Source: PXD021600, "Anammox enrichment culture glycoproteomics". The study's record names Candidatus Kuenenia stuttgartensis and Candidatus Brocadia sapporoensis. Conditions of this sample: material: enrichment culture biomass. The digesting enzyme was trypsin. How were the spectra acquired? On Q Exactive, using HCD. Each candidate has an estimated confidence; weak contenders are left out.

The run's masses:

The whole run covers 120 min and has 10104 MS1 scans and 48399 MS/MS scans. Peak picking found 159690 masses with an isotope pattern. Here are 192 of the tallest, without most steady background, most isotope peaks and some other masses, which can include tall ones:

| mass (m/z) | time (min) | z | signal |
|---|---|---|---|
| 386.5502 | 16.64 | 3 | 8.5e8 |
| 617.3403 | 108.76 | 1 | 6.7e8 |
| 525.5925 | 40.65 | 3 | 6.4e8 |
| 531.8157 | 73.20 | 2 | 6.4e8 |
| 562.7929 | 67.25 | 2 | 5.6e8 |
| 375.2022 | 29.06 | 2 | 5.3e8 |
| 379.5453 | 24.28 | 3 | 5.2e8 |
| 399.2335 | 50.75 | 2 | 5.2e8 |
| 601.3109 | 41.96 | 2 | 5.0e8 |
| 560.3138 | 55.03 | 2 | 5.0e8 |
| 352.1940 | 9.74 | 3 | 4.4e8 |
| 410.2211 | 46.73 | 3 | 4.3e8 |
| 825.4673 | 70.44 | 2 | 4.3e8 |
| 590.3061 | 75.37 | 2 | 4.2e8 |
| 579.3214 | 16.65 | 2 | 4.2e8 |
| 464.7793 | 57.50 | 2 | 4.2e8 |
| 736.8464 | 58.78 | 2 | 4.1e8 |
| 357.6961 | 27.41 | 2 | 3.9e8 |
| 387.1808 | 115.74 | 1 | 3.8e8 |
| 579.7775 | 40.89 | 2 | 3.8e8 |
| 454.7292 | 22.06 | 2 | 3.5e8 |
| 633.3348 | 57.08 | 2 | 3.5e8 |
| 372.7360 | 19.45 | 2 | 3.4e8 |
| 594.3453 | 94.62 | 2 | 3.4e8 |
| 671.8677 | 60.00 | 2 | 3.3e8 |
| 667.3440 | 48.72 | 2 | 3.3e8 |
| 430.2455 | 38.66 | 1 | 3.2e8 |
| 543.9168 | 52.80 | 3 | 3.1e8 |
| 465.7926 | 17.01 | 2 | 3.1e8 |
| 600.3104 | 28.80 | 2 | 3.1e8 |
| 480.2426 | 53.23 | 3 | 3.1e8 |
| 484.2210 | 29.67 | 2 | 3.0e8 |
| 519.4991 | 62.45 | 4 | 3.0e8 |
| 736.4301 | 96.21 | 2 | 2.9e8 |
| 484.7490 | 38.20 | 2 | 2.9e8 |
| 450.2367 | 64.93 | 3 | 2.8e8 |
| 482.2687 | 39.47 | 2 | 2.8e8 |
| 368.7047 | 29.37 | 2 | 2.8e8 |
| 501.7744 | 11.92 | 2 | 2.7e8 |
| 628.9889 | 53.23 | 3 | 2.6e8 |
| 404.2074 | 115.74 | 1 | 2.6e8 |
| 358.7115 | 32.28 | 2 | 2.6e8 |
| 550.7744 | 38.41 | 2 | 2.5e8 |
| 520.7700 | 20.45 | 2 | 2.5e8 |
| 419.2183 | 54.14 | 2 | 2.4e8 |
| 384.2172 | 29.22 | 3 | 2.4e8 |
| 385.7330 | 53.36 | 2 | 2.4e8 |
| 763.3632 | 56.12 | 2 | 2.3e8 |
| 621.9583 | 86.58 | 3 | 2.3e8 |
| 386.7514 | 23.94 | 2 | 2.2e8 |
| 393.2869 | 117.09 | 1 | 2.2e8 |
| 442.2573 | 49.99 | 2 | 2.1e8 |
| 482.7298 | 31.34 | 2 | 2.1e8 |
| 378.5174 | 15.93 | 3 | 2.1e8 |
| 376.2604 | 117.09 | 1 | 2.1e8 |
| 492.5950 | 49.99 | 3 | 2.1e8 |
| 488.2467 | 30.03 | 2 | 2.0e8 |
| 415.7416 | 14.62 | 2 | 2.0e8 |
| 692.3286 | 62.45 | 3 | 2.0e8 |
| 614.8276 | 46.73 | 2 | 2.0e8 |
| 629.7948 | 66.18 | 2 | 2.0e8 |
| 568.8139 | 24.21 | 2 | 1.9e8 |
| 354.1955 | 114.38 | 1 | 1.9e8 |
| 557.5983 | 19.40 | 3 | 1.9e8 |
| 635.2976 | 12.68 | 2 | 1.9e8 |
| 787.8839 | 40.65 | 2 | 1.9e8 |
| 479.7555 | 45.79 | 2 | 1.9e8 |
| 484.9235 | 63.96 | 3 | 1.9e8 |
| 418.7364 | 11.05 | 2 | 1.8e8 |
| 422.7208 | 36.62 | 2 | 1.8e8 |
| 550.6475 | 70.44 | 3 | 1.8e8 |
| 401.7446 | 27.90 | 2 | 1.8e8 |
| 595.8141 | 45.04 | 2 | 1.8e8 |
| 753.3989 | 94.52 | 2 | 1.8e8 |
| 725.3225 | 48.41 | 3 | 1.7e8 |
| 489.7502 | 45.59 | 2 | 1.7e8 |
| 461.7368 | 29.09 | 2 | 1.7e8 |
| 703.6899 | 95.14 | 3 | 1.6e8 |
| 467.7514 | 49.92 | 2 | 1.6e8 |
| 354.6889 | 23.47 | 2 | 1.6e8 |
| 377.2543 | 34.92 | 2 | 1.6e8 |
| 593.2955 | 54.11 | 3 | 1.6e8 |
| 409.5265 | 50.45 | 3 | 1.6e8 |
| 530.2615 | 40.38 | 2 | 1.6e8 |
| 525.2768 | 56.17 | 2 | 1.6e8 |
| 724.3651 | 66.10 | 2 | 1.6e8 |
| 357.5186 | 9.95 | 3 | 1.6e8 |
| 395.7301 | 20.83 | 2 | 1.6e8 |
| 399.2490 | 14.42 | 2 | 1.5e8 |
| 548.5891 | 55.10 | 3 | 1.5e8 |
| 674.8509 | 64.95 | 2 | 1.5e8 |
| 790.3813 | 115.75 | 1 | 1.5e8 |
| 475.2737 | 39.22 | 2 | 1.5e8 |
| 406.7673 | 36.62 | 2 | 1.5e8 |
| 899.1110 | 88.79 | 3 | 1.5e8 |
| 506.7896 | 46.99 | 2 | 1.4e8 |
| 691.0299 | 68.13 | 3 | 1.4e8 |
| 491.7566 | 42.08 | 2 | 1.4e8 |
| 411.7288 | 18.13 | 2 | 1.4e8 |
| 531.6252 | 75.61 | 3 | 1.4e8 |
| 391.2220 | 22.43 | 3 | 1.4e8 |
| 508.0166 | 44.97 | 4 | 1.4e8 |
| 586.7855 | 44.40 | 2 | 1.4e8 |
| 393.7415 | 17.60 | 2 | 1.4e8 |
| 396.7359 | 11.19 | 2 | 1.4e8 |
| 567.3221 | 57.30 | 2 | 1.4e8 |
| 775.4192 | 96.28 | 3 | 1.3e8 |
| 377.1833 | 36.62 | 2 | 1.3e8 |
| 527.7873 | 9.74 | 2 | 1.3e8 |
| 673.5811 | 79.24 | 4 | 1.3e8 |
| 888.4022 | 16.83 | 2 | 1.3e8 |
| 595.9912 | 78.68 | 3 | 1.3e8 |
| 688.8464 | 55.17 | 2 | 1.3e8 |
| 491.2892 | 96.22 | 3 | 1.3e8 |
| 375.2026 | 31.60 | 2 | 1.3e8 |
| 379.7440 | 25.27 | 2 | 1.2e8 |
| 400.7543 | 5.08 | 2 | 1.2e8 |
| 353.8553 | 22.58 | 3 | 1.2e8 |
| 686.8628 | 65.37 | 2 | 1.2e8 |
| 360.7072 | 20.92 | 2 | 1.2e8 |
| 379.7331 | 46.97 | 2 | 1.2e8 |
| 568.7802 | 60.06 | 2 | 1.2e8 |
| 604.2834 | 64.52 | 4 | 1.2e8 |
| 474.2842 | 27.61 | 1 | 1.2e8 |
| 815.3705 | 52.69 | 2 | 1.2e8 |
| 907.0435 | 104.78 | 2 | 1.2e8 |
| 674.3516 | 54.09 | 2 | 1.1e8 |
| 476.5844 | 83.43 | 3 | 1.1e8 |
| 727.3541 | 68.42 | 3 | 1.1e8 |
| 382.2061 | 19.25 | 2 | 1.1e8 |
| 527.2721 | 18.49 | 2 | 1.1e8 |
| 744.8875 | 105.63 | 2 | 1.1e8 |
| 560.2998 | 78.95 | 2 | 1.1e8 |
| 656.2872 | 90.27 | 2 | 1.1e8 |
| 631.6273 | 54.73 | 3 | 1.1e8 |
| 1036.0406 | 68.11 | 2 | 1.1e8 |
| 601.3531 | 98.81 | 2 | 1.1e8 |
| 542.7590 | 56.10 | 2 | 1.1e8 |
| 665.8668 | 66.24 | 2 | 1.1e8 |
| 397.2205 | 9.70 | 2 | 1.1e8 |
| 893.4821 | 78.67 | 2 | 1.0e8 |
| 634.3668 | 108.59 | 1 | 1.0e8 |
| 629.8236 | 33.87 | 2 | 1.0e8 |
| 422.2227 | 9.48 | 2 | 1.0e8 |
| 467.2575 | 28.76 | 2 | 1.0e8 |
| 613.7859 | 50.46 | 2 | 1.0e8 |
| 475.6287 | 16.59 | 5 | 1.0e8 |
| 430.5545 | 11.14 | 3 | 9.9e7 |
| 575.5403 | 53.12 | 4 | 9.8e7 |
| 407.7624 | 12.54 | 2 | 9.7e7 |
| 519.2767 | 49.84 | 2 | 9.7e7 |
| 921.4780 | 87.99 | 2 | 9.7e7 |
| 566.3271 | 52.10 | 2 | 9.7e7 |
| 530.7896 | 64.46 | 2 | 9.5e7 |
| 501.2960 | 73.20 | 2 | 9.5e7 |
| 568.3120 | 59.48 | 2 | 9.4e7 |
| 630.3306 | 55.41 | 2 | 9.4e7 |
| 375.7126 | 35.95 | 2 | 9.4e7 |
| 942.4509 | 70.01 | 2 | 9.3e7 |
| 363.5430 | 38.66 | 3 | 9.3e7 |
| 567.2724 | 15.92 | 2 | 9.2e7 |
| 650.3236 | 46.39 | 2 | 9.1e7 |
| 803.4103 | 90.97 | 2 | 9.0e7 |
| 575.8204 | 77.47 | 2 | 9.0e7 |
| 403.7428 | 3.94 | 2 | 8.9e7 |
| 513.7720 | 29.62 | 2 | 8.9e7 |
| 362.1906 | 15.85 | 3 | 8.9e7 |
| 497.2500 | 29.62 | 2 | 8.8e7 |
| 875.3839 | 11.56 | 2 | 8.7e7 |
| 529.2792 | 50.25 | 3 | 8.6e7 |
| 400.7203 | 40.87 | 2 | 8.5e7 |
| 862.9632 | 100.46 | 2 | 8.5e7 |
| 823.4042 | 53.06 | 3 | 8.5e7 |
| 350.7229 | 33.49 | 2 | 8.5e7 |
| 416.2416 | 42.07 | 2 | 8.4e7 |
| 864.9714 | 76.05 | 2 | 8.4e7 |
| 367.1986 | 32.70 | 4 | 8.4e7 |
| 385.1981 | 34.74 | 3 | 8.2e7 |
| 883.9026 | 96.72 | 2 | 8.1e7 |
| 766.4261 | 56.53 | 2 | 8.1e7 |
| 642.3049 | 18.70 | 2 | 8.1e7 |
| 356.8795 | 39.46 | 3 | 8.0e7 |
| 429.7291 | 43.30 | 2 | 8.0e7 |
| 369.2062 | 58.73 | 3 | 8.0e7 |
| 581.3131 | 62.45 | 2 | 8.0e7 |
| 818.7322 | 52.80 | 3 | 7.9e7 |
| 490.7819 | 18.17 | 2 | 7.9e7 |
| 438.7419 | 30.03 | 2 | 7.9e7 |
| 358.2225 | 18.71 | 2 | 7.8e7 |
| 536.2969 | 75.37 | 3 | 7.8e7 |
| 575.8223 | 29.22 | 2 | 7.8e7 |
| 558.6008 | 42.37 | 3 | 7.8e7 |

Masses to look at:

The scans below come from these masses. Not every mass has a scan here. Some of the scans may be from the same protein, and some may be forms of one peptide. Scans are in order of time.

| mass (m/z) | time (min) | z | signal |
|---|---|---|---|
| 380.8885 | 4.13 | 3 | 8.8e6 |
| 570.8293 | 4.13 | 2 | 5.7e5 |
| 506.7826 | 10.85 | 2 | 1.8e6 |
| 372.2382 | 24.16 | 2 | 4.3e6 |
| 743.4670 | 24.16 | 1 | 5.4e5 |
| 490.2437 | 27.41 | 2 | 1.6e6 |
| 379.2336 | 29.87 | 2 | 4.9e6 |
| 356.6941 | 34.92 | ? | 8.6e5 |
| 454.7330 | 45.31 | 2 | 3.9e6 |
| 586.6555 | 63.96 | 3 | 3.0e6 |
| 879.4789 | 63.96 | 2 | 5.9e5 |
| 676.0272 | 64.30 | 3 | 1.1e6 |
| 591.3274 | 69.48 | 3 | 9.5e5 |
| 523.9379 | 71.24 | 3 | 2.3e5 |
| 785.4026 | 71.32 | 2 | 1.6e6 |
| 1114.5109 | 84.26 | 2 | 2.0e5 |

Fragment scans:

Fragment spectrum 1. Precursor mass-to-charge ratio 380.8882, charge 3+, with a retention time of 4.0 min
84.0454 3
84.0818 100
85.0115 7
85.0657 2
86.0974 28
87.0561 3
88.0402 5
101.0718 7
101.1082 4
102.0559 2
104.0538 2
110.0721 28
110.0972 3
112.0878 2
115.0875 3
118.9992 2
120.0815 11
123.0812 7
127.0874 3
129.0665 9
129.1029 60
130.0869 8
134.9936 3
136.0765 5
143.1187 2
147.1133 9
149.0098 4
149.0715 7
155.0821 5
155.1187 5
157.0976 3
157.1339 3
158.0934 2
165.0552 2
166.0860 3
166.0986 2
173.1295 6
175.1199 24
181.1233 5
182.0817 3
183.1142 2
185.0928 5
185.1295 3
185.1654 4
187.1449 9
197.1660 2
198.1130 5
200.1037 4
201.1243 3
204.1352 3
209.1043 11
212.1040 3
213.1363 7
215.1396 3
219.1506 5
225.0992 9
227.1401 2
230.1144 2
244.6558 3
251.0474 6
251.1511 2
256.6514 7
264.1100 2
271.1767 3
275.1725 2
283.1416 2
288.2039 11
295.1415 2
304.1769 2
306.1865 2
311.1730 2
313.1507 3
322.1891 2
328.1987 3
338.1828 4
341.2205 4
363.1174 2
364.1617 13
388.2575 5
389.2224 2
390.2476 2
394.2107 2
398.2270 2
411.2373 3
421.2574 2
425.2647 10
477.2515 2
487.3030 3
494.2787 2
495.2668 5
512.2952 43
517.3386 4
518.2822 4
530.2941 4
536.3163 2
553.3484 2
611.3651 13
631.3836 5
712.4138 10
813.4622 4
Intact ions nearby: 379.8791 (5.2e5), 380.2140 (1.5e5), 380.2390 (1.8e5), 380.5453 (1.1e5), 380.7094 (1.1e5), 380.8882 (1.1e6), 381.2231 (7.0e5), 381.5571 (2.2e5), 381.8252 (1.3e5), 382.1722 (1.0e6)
Plausible peptides:
* KAGATTVSHLR (0.99)
Interpreted peaks:
175.1199,y1
288.2039,y2
425.2647,y3
213.1363,y3++
512.2952,y4
256.6514,y4++
611.3651,y5
306.1865,y5++
712.4138,y6
813.4622,y7
328.1987,b4
530.2941,b6
158.0934,y1-NH3
271.1767,y2-NH3
495.2668,y4-NH3
398.2270,y7-H2O++
183.1142,b2-NH3
311.1730,b4-NH3
411.2373,b5-H2O
101.1082,a1
200.1037,AGA internal
212.1040,GAT-H2O internal
230.1144,GAT internal
338.1828,SHL internal
84.0818,imm K-NH3
86.0974,imm L/I
110.0721,imm H
112.0878,imm R-NH3

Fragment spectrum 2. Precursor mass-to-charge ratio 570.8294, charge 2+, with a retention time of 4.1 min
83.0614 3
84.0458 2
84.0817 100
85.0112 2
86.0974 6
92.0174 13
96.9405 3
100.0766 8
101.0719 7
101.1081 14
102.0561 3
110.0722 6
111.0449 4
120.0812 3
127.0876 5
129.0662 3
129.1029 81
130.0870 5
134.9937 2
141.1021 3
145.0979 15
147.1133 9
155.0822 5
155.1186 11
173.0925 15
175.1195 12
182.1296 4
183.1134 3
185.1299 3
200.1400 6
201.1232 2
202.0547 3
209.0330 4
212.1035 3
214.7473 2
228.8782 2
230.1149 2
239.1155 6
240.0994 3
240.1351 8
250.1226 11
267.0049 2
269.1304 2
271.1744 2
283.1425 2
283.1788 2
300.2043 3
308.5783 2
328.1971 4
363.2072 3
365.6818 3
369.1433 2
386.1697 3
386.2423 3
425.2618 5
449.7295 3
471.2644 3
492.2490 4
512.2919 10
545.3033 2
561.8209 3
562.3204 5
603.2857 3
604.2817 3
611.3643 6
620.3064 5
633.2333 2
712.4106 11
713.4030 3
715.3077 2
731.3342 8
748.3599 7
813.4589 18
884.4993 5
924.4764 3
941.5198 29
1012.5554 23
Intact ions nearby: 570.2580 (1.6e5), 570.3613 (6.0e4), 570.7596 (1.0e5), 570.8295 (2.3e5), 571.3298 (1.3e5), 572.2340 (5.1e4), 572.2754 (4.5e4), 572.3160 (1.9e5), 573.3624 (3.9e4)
The same neutral mass as scan 1, in a different charge state and at about the same time. Recurring here: that scan's b4, y1, y3, y4, y5, y6 and y7.
Plausible peptides:
* KAGATTVSHLR (0.99)
Interpreted peaks:
175.1195,y1
425.2618,y3
512.2919,y4
611.3643,y5
712.4106,y6
813.4589,y7
884.4993,y8
941.5198,y9
471.2644,y9++
1012.5554,y10
200.1400,b2
328.1971,b4
271.1744,y2-NH3
182.1296,b2-H2O
183.1134,b2-NH3
240.1351,b3-NH3
101.1081,a1
300.2043,a4
561.8209,p-H2O++
562.3204,p-NH3++
212.1035,GAT-H2O internal
230.1149,GAT internal
84.0817,imm K-NH3
86.0974,imm L/I
110.0722,imm H

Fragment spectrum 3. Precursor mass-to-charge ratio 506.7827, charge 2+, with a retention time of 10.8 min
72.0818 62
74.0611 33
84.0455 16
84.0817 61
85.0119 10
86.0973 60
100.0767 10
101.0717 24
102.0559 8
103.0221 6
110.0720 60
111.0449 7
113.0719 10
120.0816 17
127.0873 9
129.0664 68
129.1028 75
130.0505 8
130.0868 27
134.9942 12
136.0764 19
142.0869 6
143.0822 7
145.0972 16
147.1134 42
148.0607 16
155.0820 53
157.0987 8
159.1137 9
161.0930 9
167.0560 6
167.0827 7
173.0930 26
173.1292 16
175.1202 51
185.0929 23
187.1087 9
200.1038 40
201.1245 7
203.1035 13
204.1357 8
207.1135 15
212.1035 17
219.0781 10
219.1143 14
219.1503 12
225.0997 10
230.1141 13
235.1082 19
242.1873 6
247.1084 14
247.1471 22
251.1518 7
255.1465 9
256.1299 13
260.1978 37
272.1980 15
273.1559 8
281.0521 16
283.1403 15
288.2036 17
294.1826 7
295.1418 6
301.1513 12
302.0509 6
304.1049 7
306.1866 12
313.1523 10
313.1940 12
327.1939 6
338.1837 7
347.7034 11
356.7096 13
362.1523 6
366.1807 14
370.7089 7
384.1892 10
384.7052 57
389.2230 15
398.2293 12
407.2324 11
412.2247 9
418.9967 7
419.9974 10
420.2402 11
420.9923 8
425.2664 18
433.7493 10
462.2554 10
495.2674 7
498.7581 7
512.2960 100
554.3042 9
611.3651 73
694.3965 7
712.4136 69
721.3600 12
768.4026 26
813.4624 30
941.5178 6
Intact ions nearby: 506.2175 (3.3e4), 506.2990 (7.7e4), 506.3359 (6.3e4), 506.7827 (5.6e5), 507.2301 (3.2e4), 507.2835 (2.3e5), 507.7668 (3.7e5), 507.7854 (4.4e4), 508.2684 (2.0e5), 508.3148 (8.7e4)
Compared with scan 1, this peptide measures about 128.09 Da lighter. Shared peaks include scan 1's y1, y2, y3, y4, y5, y5++, y6 and y7. Shifted by that mass: scan 1's b4 to 200.1038 (b3 here).
Plausible peptides:
* AGATTVSHLR (0.99)
Interpreted peaks:
175.1202,y1
288.2036,y2
425.2664,y3
512.2960,y4
611.3651,y5
306.1866,y5++
712.4136,y6
356.7096,y6++
813.4624,y7
407.2324,y7++
941.5178,y9
129.0664,b2
200.1038,b3
301.1513,b4
495.2674,y4-NH3
694.3965,y6-H2O
347.7034,y6-H2O++
398.2293,y7-H2O++
433.7493,y8-H2O++
462.2554,y9-H2O++
283.1403,b4-H2O
384.1892,b5-H2O
101.0717,a2
273.1559,a4
145.0972,AT-CO internal
155.0820,AT-H2O internal
159.1137,VS-CO internal
173.0930,AT internal
173.1292,TV-CO internal
185.0929,TT-H2O internal
187.1087,VS internal
201.1245,TV internal
203.1035,TT internal
212.1035,GAT-H2O internal
225.0997,SH internal
230.1141,GAT internal
251.1518,HL internal
338.1837,SHL internal
72.0818,imm V
74.0611,imm T
86.0973,imm L/I
110.0720,imm H

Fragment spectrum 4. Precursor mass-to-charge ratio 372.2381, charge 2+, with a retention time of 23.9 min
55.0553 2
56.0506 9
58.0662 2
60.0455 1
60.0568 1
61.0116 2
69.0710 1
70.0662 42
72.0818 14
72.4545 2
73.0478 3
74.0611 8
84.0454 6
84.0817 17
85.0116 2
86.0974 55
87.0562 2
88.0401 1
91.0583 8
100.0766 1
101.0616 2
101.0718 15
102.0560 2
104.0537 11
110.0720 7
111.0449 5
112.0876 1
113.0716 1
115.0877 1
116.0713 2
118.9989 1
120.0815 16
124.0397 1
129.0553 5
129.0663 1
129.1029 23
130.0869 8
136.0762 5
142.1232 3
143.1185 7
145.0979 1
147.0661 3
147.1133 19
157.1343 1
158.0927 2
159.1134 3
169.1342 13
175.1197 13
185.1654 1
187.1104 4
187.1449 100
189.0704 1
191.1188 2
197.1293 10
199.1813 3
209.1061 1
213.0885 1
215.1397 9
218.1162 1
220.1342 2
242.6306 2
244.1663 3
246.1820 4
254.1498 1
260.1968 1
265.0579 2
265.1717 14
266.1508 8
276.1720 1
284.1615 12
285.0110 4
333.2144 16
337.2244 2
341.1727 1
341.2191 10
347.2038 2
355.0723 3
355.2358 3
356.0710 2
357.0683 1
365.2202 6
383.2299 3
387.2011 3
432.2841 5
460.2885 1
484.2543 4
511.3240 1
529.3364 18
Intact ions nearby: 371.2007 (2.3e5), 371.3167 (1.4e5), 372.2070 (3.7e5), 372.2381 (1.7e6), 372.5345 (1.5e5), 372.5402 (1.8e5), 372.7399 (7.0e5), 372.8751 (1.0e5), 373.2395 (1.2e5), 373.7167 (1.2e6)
Plausible peptides:
* TLPVSVK (0.99)
Interpreted peaks:
147.1133,y1
246.1820,y2
333.2144,y3
432.2841,y4
529.3364,y5
265.1717,y5++
215.1397,b2
129.1029,y1-H2O
130.0869,y1-NH3
511.3240,y5-H2O
197.1293,b2-H2O
74.0611,a1
187.1449,a2
159.1134,VS-CO internal
187.1104,VS internal
266.1508,PVS-H2O internal
284.1615,PVS internal
383.2299,PVSV internal
60.0455,imm S
70.0662,imm P
72.0818,imm V
84.0817,imm K-NH3
86.0974,imm L/I

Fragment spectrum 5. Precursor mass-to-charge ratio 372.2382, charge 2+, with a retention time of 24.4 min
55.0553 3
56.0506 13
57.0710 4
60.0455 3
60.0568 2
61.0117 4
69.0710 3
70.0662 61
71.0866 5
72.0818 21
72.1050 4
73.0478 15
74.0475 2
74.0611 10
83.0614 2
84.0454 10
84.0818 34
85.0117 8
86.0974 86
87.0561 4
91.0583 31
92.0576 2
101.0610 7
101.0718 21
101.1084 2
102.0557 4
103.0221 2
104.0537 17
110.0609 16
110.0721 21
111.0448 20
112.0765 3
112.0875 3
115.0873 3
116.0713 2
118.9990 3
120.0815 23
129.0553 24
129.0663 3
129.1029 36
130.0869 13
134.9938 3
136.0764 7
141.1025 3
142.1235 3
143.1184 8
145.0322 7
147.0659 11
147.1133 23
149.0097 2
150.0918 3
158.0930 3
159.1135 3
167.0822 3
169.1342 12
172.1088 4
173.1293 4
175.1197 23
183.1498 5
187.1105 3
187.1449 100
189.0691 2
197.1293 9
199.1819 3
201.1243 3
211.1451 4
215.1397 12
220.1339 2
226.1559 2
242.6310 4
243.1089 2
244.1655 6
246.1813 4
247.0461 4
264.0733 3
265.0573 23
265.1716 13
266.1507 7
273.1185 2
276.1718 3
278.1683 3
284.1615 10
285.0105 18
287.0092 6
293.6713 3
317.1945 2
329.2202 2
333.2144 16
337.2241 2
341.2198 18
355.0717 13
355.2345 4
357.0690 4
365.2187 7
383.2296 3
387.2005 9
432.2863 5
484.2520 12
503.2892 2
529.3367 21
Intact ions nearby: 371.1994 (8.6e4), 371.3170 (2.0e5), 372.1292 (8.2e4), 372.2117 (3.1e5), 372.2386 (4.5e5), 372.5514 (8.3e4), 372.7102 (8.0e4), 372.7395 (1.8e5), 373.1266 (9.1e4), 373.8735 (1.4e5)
The same precursor as scan 4 and at about the same time. Shared peaks include scan 4's b2, y1, y2, y3, y4, y5 and y5++.
Plausible peptides:
* TLPVSVK (0.99)
Interpreted peaks:
147.1133,y1
246.1813,y2
333.2144,y3
432.2863,y4
529.3367,y5
265.1716,y5++
215.1397,b2
129.1029,y1-H2O
130.0869,y1-NH3
197.1293,b2-H2O
74.0611,a1
187.1449,a2
266.1507,PVS-H2O internal
284.1615,PVS internal
383.2296,PVSV internal
60.0455,imm S
70.0662,imm P
72.0818,imm V
84.0818,imm K-NH3
86.0974,imm L/I
101.1084,imm K

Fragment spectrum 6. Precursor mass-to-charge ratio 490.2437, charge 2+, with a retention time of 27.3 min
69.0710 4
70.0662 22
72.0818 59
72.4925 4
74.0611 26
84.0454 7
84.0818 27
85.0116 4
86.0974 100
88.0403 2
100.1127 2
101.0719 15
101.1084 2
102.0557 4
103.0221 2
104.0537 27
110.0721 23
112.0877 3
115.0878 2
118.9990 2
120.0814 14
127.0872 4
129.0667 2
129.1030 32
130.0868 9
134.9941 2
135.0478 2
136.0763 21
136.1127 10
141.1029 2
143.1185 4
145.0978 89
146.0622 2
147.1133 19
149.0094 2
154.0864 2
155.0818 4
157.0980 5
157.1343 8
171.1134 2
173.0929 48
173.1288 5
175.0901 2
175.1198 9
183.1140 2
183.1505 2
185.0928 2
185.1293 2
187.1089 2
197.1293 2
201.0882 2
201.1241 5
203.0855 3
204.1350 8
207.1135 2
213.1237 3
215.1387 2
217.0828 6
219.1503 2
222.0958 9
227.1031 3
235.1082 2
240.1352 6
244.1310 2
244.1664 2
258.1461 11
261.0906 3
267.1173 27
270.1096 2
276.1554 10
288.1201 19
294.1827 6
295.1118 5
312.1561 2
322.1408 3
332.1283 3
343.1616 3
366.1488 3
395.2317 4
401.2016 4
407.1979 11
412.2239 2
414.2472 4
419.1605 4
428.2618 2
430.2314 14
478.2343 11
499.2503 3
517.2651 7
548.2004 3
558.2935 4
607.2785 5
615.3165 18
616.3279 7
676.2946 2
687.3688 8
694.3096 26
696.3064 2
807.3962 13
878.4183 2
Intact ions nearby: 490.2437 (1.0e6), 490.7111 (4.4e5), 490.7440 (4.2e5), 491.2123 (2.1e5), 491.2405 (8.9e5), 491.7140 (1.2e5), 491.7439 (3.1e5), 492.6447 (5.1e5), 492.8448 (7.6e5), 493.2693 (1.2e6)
Plausible peptides:
* TAISEAMEK (0.99)
Interpreted peaks:
147.1133,y1
276.1554,y2
407.1979,y3
478.2343,y4
607.2785,y5
694.3096,y6
807.3962,y7
173.0929,b2
129.1030,y1-H2O
130.0868,y1-NH3
258.1461,y2-H2O
676.2946,y6-H2O
155.0818,b2-H2O
74.0611,a1
145.0978,a2
157.1343,AI-CO internal
173.1288,IS-CO internal
175.0901,AM-CO internal
183.1140,IS-H2O internal
185.1293,AI internal
201.0882,EA internal
201.1241,IS internal
203.0855,AM internal
217.0828,SE internal
261.0906,ME internal
270.1096,SEA-H2O internal
288.1201,SEA internal
332.1283,EAM internal
401.2016,AISE internal
419.1605,SEAM internal
84.0454,imm E-H2O
84.0818,imm K-NH3
86.0974,imm L/I
101.1084,imm K
102.0557,imm E
104.0537,imm M
Probable second peptide in the scan: MYAVSPEGK (2+, m/z 491.24): y2 204.1350, b2 295.1118, b3 366.1488, y4 430.2314, y5 517.2651, y6 616.3279, y7 687.3688

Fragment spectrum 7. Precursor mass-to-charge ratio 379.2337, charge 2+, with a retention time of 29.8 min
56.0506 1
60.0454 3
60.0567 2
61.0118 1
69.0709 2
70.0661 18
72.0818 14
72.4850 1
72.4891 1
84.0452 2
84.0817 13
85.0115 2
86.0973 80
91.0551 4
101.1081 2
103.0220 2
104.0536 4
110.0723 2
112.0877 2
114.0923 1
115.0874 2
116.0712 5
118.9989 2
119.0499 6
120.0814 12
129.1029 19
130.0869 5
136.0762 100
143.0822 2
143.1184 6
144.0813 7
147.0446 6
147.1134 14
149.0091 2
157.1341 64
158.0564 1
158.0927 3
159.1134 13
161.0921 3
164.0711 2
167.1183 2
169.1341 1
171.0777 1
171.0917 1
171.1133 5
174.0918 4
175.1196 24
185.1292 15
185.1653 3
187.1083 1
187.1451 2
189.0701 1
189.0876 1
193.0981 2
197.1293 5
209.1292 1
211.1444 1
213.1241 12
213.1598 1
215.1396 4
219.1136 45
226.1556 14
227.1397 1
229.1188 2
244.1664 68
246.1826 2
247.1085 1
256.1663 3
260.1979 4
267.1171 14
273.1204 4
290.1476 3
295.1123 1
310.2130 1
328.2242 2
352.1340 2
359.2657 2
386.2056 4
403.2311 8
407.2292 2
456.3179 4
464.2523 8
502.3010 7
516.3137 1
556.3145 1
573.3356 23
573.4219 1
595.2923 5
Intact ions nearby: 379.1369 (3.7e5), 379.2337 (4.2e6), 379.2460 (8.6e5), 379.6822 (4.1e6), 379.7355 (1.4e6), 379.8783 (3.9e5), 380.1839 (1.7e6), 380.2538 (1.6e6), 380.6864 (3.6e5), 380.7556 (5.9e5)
Plausible peptides:
* AIAVLDR (0.60)
Interpreted peaks:
175.1196,y1
290.1476,y2
403.2311,y3
502.3010,y4
573.3356,y5
185.1292,b2
256.1663,b3
158.0927,y1-NH3
273.1204,y2-NH3
386.2056,y3-NH3
556.3145,y5-NH3
167.1183,b2-H2O
157.1341,a2
72.0818,imm V
86.0973,imm L/I
112.0877,imm R-NH3

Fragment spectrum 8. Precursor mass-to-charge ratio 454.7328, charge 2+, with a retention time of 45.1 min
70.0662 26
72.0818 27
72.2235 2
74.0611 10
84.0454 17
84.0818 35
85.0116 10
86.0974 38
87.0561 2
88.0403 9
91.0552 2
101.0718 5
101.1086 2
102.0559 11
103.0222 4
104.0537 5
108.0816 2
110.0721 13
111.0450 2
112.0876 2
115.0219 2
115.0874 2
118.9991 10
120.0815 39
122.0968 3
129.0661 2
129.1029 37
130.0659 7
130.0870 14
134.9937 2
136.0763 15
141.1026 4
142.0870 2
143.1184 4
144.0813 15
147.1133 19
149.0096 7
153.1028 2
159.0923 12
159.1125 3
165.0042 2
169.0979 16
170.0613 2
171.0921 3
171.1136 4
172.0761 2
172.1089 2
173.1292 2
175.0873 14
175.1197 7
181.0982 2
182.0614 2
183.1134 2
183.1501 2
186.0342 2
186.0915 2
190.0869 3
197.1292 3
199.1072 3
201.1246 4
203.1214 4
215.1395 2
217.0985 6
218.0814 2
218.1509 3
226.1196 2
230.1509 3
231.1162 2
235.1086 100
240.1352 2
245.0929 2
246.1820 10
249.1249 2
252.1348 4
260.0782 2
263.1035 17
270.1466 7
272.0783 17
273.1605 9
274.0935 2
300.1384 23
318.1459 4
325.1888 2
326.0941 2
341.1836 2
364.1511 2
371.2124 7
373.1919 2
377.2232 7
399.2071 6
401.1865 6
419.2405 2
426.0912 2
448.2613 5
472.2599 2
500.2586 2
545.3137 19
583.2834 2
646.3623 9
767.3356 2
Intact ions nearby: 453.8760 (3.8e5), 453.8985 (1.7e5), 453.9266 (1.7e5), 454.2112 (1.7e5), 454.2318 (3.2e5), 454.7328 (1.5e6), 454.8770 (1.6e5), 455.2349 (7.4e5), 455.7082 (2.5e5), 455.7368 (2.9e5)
Plausible peptides:
* DFTPAMVK (0.99)
Interpreted peaks:
147.1133,y1
246.1820,y2
377.2232,y3
448.2613,y4
545.3137,y5
273.1605,y5++
646.3623,y6
263.1035,b2
364.1511,b3
129.1029,y1-H2O
130.0870,y1-NH3
245.0929,b2-H2O
88.0403,a1
235.1086,a2
252.1348,TPA-H2O internal
270.1466,TPA internal
300.1384,PAM internal
399.2071,PAMV internal
401.1865,TPAM internal
70.0662,imm P
72.0818,imm V
74.0611,imm T
84.0818,imm K-NH3
101.1086,imm K
104.0537,imm M
120.0815,imm F

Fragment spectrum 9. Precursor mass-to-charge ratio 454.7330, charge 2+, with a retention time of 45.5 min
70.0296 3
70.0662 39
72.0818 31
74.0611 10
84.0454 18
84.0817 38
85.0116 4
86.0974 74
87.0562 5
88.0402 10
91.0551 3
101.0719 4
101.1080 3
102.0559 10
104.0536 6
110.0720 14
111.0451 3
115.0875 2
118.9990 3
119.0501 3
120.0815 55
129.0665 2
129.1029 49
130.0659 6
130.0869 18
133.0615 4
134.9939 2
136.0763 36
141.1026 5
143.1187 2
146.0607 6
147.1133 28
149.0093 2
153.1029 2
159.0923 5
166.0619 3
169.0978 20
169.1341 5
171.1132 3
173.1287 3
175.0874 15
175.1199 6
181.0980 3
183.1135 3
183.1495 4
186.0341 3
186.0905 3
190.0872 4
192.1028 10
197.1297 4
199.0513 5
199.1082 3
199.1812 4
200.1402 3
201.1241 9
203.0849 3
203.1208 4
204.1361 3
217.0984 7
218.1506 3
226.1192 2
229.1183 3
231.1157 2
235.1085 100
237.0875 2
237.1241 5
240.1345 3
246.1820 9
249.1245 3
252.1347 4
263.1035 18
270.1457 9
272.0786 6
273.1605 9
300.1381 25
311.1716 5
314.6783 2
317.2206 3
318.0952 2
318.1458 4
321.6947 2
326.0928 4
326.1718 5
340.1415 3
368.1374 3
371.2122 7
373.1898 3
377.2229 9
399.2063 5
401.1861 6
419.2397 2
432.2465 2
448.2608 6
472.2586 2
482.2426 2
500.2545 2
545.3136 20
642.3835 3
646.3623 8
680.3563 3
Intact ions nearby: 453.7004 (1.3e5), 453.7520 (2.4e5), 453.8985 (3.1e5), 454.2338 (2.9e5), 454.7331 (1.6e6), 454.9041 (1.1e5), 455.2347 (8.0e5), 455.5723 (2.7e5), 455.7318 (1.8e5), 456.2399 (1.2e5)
The same precursor as scan 8 and at about the same time. Recurring here: that scan's b2, y1, y2, y3, y4, y5, y5++ and y6.
Plausible peptides:
* DFTPAMVK (0.99)
Interpreted peaks:
147.1133,y1
246.1820,y2
377.2229,y3
448.2608,y4
545.3136,y5
273.1605,y5++
646.3623,y6
263.1035,b2
129.1029,y1-H2O
130.0869,y1-NH3
314.6783,y6-H2O++
88.0402,a1
235.1085,a2
252.1347,TPA-H2O internal
270.1457,TPA internal
300.1381,PAM internal
399.2063,PAMV internal
401.1861,TPAM internal
70.0662,imm P
72.0818,imm V
74.0611,imm T
84.0817,imm K-NH3
101.1080,imm K
104.0536,imm M
120.0815,imm F

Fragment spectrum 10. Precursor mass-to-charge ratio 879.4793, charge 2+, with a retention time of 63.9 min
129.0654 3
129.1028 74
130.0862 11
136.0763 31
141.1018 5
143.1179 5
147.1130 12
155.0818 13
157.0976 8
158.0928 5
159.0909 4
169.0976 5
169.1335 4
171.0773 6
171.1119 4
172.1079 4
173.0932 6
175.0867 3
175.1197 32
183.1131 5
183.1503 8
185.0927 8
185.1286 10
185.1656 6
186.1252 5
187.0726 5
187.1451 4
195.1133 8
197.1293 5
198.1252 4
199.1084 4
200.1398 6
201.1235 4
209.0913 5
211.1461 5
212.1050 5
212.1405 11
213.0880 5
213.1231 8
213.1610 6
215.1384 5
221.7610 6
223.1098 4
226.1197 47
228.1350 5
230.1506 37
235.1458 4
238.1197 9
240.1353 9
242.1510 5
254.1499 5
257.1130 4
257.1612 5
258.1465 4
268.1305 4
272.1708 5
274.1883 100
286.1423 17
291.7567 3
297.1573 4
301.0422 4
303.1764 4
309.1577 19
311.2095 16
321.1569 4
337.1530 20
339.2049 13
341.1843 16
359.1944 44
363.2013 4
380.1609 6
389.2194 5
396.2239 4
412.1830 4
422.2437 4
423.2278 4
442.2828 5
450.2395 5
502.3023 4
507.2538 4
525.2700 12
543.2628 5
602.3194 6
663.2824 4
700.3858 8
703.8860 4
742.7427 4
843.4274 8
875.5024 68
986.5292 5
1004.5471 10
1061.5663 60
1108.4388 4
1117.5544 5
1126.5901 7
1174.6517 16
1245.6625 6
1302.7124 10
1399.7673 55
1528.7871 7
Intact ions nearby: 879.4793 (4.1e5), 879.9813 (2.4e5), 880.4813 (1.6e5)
Plausible peptides:
* TKEPGAIGEPLYLDVR (0.99)
Interpreted peaks:
175.1197,y1
274.1883,y2
389.2194,y3
502.3023,y4
875.5024,y7
1004.5471,y8
1061.5663,y9
1174.6517,y10
1302.7124,y12
1399.7673,y13
700.3858,y13++
230.1506,b2
359.1944,b3
158.0928,y1-NH3
257.1612,y2-NH3
986.5292,y8-H2O
212.1405,b2-H2O
213.1231,b2-NH3
341.1843,b3-H2O
129.0654,GA internal
143.1179,IG-CO internal
155.0818,PG internal
171.1119,IG internal
183.1503,PL-CO internal
185.1286,AI internal
187.0726,GE internal
211.1461,PL internal
226.1197,PGA internal
240.1353,KE-H2O internal
242.1510,GAI internal
258.1465,KE internal
339.2049,PGAI internal
396.2239,PGAIG internal
525.2700,PGAIGE internal
602.3194,PLYLD internal
136.0763,imm Y

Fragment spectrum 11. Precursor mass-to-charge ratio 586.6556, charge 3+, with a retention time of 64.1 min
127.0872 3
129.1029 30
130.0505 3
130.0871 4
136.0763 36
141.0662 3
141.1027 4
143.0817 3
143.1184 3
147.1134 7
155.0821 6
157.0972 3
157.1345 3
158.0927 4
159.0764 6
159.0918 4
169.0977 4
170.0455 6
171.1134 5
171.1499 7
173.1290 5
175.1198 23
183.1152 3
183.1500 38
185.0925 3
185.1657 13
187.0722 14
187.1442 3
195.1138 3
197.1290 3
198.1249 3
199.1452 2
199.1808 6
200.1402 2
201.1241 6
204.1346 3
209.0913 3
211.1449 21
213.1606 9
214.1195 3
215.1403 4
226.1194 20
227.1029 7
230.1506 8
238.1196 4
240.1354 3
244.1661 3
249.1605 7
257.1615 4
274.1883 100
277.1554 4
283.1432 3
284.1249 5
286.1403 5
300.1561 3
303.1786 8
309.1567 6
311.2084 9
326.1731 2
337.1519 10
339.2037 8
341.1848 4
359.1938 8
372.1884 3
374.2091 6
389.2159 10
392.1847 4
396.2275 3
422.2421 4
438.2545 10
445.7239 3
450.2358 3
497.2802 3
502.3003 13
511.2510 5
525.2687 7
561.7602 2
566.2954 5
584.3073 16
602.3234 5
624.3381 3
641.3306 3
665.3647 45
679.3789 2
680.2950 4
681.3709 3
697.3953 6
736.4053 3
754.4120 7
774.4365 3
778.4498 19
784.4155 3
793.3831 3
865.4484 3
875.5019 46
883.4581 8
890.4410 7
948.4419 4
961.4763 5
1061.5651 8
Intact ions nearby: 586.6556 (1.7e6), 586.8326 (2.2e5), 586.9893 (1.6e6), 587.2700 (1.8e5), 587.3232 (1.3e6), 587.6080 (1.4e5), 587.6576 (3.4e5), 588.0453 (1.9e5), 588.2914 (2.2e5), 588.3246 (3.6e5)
The same neutral mass as scan 10, in a different charge state and at about the same time. The peaks in common include that scan's b2, b3, y1, y2, y3, y4, y7 and y9.
Plausible peptides:
* TKEPGAIGEPLYLDVR (0.99)
Interpreted peaks:
175.1198,y1
274.1883,y2
389.2159,y3
195.1138,y3++
502.3003,y4
665.3647,y5
778.4498,y6
875.5019,y7
438.2545,y7++
1061.5651,y9
230.1506,b2
359.1938,b3
584.3073,b6
697.3953,b7
754.4120,b8
883.4581,b9
158.0927,y1-NH3
257.1615,y2-NH3
372.1884,y3-NH3
341.1848,b3-H2O
566.2954,b6-H2O
679.3789,b7-H2O
736.4053,b8-H2O
865.4484,b9-H2O
127.0872,PG-CO internal
143.1184,IG-CO internal
155.0821,PG internal
159.0764,GE-CO internal
171.1134,IG internal
183.1500,PL-CO internal
187.0722,GE internal
209.0913,EP-H2O internal
211.1449,PL internal
226.1194,PGA internal
227.1029,EP internal
249.1605,LY-CO internal
277.1554,LY internal
284.1249,EPG internal
300.1561,IGE internal
339.2037,PGAI internal
374.2091,PLY internal
392.1847,YLD internal
396.2275,PGAIG internal
525.2687,PGAIGE internal
602.3234,PLYLD internal
136.0763,imm Y

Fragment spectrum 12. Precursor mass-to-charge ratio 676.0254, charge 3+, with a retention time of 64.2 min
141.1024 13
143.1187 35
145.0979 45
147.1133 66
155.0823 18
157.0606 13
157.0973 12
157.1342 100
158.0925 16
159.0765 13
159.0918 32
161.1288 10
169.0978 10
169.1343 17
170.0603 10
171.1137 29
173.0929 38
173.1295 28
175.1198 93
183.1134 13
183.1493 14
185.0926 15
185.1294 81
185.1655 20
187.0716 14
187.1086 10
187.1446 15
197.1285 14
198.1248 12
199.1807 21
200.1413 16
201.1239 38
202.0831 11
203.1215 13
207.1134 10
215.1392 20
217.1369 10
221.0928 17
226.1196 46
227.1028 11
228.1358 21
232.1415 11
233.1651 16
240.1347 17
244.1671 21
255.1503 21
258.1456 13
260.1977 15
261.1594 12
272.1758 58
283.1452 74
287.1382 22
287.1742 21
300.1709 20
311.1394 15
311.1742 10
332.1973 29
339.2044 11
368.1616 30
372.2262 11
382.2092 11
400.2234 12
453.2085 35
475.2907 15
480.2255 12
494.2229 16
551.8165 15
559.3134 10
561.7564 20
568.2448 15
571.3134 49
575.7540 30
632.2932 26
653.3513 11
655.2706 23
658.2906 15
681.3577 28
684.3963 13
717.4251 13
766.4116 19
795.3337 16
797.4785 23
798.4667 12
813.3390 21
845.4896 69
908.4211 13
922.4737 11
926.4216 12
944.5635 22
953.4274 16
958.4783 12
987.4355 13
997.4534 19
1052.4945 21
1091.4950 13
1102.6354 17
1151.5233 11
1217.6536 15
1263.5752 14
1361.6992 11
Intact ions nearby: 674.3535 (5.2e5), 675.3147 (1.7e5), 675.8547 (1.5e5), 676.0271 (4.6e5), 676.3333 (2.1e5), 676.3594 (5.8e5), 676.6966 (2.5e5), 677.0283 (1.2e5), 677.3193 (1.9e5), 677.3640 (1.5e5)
Plausible peptides:
* ALFYGLGSDGTVGANKNTIK (0.99)
Interpreted peaks:
147.1133,y1
260.1977,y2
475.2907,y4
717.4251,y6
845.4896,y8
944.5635,y9
1102.6354,y11
551.8165,y11++
1217.6536,y12
1361.6992,y14
681.3577,y14++
766.4116,y16++
185.1294,b2
332.1973,b3
157.1342,a2
228.1358,GLG internal
240.1347,LGS-H2O internal
258.1456,LGS internal
368.1616,FYG internal

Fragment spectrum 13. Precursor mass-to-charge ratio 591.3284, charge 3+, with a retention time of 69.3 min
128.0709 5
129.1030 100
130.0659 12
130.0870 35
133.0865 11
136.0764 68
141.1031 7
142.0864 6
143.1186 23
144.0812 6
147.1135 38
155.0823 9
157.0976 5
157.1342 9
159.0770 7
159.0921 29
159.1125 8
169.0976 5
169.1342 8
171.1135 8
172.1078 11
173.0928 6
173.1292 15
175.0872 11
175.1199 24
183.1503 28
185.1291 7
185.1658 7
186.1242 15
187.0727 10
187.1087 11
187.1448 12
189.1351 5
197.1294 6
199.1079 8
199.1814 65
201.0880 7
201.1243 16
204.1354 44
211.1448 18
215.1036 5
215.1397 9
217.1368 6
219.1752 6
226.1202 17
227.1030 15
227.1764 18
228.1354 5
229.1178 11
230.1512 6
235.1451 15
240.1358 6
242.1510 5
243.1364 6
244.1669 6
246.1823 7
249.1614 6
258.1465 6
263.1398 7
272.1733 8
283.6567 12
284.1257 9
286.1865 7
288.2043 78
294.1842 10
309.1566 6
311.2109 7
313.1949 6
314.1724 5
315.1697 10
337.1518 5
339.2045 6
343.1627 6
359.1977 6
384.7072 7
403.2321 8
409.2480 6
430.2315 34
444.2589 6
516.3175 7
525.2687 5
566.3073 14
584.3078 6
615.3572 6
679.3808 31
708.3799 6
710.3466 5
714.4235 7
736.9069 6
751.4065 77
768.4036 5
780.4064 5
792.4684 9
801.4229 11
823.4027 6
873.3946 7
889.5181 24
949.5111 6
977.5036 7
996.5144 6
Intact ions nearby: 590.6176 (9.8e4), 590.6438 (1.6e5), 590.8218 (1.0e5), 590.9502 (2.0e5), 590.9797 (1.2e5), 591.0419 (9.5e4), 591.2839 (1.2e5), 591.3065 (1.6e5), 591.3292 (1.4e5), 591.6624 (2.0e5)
Compared with scan 11, this peptide measures about 14.02 Da heavier. Shared peaks include scan 11's b2, b3 and b6. Shifted by that mass: that scan's y1 to 189.1351, y2 to 288.2043, y3 to 403.2321, y4 to 516.3175, y5 to 679.3808.
Plausible peptides:
* TKEPGAIGEPLYLDVR[+14.0157] (0.85)
Interpreted peaks:
189.1351,y1
288.2043,y2
403.2321,y3
516.3175,y4
679.3808,y5
792.4684,y6
889.5181,y7
230.1512,b2
359.1977,b3
584.3078,b6
172.1078,y1-NH3
136.0764,imm Y

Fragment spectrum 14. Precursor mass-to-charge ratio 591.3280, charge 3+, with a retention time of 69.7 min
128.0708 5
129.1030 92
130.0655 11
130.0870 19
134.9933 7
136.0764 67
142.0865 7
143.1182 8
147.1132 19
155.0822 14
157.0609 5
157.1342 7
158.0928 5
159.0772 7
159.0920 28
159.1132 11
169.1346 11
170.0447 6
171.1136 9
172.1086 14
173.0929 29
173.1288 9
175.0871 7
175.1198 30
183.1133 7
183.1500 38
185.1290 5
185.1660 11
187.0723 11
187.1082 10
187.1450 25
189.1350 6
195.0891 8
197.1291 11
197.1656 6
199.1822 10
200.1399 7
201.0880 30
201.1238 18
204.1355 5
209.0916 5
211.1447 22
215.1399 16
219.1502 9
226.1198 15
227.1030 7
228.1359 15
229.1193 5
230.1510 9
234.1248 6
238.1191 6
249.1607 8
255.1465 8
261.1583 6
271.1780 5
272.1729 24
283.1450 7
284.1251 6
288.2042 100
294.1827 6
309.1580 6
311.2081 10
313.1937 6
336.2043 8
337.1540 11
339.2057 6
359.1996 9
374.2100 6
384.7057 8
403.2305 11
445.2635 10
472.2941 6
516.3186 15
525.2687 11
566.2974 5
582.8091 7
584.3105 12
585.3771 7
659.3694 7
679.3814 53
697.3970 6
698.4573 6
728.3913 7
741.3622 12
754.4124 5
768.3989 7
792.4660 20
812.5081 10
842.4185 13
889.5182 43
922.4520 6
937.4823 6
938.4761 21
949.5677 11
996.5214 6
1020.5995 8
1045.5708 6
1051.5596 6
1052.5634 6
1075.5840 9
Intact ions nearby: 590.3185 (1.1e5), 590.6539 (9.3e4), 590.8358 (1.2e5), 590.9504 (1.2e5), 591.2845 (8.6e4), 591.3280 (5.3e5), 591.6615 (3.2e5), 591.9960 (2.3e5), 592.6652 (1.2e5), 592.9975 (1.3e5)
The same precursor as scan 13 and at about the same time. Shared peaks include that scan's b6, y1, y2, y3, y4, y5, y6 and y7.
Plausible peptides:
* TKEPGAIGEPLYLDVR[+14.0157] (0.85)
Interpreted peaks:
189.1350,y1
288.2042,y2
403.2305,y3
516.3186,y4
679.3814,y5
792.4660,y6
889.5182,y7
445.2635,y7++
1075.5840,y9
230.1510,b2
584.3105,b6
697.3970,b7
754.4124,b8
172.1086,y1-NH3
271.1780,y2-NH3
566.2974,b6-H2O
226.1198,PGA internal
284.1251,EPG internal
339.2057,PGAI internal
374.2100,PLY internal
525.2687,PGAIGE internal
136.0764,imm Y

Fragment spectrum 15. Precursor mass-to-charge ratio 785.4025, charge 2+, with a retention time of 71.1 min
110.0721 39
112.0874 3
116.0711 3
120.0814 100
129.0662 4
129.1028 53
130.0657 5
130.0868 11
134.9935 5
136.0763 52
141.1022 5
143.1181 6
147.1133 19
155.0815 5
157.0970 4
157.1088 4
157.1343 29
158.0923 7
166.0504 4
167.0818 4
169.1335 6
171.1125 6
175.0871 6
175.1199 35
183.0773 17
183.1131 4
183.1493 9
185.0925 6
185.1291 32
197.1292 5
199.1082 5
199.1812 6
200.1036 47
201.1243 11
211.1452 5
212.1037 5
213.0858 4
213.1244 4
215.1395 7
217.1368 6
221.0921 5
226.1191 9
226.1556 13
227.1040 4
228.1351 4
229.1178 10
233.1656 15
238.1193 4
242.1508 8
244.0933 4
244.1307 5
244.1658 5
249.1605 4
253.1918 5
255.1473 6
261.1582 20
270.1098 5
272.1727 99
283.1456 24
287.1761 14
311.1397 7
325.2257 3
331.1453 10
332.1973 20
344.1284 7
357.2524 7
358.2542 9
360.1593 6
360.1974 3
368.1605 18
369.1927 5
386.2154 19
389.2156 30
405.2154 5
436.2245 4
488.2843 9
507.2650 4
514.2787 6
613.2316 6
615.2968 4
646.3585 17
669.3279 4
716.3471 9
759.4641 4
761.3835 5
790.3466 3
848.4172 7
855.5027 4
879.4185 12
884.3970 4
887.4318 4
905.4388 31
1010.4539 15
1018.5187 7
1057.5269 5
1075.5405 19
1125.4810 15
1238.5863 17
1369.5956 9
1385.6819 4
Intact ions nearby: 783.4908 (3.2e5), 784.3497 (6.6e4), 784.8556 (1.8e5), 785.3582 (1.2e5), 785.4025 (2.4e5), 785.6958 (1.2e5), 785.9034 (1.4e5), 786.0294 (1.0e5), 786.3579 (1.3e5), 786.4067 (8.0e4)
Compared with scan 12, the neutral mass is about 456.26 Da lighter. Shared peaks include that scan's b2, b3 and y1. Moved by the same mass: that scan's y6 to 261.1582 (y2 here), y8 to 389.2156 (y4 here), y11 to 646.3585 (y7 here), y12 to 761.3835 (y8 here), y14 to 905.4388 (y10 here).
Plausible peptides:
* ALFYGLGSDGTVGANK (0.99)
Interpreted peaks:
147.1133,y1
261.1582,y2
389.2156,y4
488.2843,y5
646.3585,y7
761.3835,y8
848.4172,y9
905.4388,y10
1018.5187,y11
1075.5405,y12
1385.6819,y14
185.1291,b2
332.1973,b3
129.1028,y1-H2O
130.0868,y1-NH3
244.1307,y2-NH3
887.4318,y10-H2O
1057.5269,y12-H2O
157.1343,a2
228.1351,GLG internal
368.1605,FYG internal
120.0814,imm F
136.0763,imm Y
Probable second peptide in the scan: AQMLDM[+15.9949]YWQPNR (2+, m/z 784.85): y1 175.1199, b2 200.1036, b3 331.1453, y3 386.2154, y4 514.2787, y7 1010.4539, y8 1125.4810

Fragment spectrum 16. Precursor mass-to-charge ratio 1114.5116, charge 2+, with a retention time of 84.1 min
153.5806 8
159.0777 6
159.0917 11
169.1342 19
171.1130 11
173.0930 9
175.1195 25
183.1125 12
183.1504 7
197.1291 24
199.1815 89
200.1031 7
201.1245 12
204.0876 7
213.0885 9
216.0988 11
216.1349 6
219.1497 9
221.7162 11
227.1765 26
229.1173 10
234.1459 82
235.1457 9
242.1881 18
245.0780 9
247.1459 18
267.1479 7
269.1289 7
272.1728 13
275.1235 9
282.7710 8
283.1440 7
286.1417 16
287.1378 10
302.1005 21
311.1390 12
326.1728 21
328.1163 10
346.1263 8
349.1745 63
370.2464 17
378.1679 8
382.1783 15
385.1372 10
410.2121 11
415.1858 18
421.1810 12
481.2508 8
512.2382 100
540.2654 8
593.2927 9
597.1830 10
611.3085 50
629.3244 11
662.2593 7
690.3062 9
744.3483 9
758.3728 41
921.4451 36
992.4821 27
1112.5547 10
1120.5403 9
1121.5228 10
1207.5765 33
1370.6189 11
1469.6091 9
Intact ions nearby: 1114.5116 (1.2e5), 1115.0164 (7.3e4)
Plausible peptides:
* IIGDETDNYSQAYFVYDSK (0.99)
Interpreted peaks:
234.1459,y2
349.1745,y3
512.2382,y4
611.3085,y5
758.3728,y6
921.4451,y7
992.4821,y8
1120.5403,y9
1207.5765,y10
1370.6189,y11
227.1765,b2
629.3244,b6
744.3483,b7
216.1349,y2-H2O
593.2927,y5-H2O
199.1815,a2
171.1130,IG internal
200.1031,QA internal
216.0988,SQ internal
219.1497,FV-CO internal
245.0780,DE internal
247.1459,FV internal
269.1289,SQA-H2O internal
283.1440,YF-CO internal
286.1417,IGD internal
287.1378,SQA internal
302.1005,GDE internal
311.1390,YF internal
328.1163,DET-H2O internal
346.1263,DET internal
378.1679,VYD internal
382.1783,AYF internal
410.2121,YFV internal
415.1858,IGDE internal
481.2508,AYFV internal

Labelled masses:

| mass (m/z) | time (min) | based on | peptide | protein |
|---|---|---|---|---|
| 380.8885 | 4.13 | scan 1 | KAGATTVSHLR | nifJ |
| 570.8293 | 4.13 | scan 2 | KAGATTVSHLR | nifJ |
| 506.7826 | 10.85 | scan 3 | AGATTVSHLR | nifJ |
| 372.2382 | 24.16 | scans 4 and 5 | TLPVSVK | nifJ |
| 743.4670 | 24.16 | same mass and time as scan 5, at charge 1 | TLPVSVK | nifJ |
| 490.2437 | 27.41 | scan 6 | TAISEAMEK | nifJ |
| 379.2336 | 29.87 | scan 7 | AIAVLDR (uncertain) | nifJ, if the peptide is right |
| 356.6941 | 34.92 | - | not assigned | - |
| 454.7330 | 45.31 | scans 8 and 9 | DFTPAMVK | nifJ |
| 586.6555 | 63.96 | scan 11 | TKEPGAIGEPLYLDVR | nifJ |
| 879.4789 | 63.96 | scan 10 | TKEPGAIGEPLYLDVR | nifJ |
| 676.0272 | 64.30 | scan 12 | ALFYGLGSDGTVGANKNTIK | nifJ |
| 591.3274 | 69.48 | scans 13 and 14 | TKEPGAIGEPLYLDVR[+14.0157] | nifJ |
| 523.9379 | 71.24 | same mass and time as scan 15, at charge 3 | ALFYGLGSDGTVGANK | nifJ |
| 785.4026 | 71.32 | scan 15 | ALFYGLGSDGTVGANK | nifJ |
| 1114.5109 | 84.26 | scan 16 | IIGDETDNYSQAYFVYDSK | nifJ |

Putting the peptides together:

- Scans 1, 2, 3, 4, 5, 6, 8, 9, 10, 11, 12, 13, 14, 15 and 16: 9 peptides of Pyruvate:ferredoxin (Flavodoxin) oxidoreductase (nifJ, Q1Q552, Kuenenia stuttgartiensis). These scans cover residues 316-322, 330-354, 376-383 and 427-476 of its 1192 residues. Scan 7 may belong here too.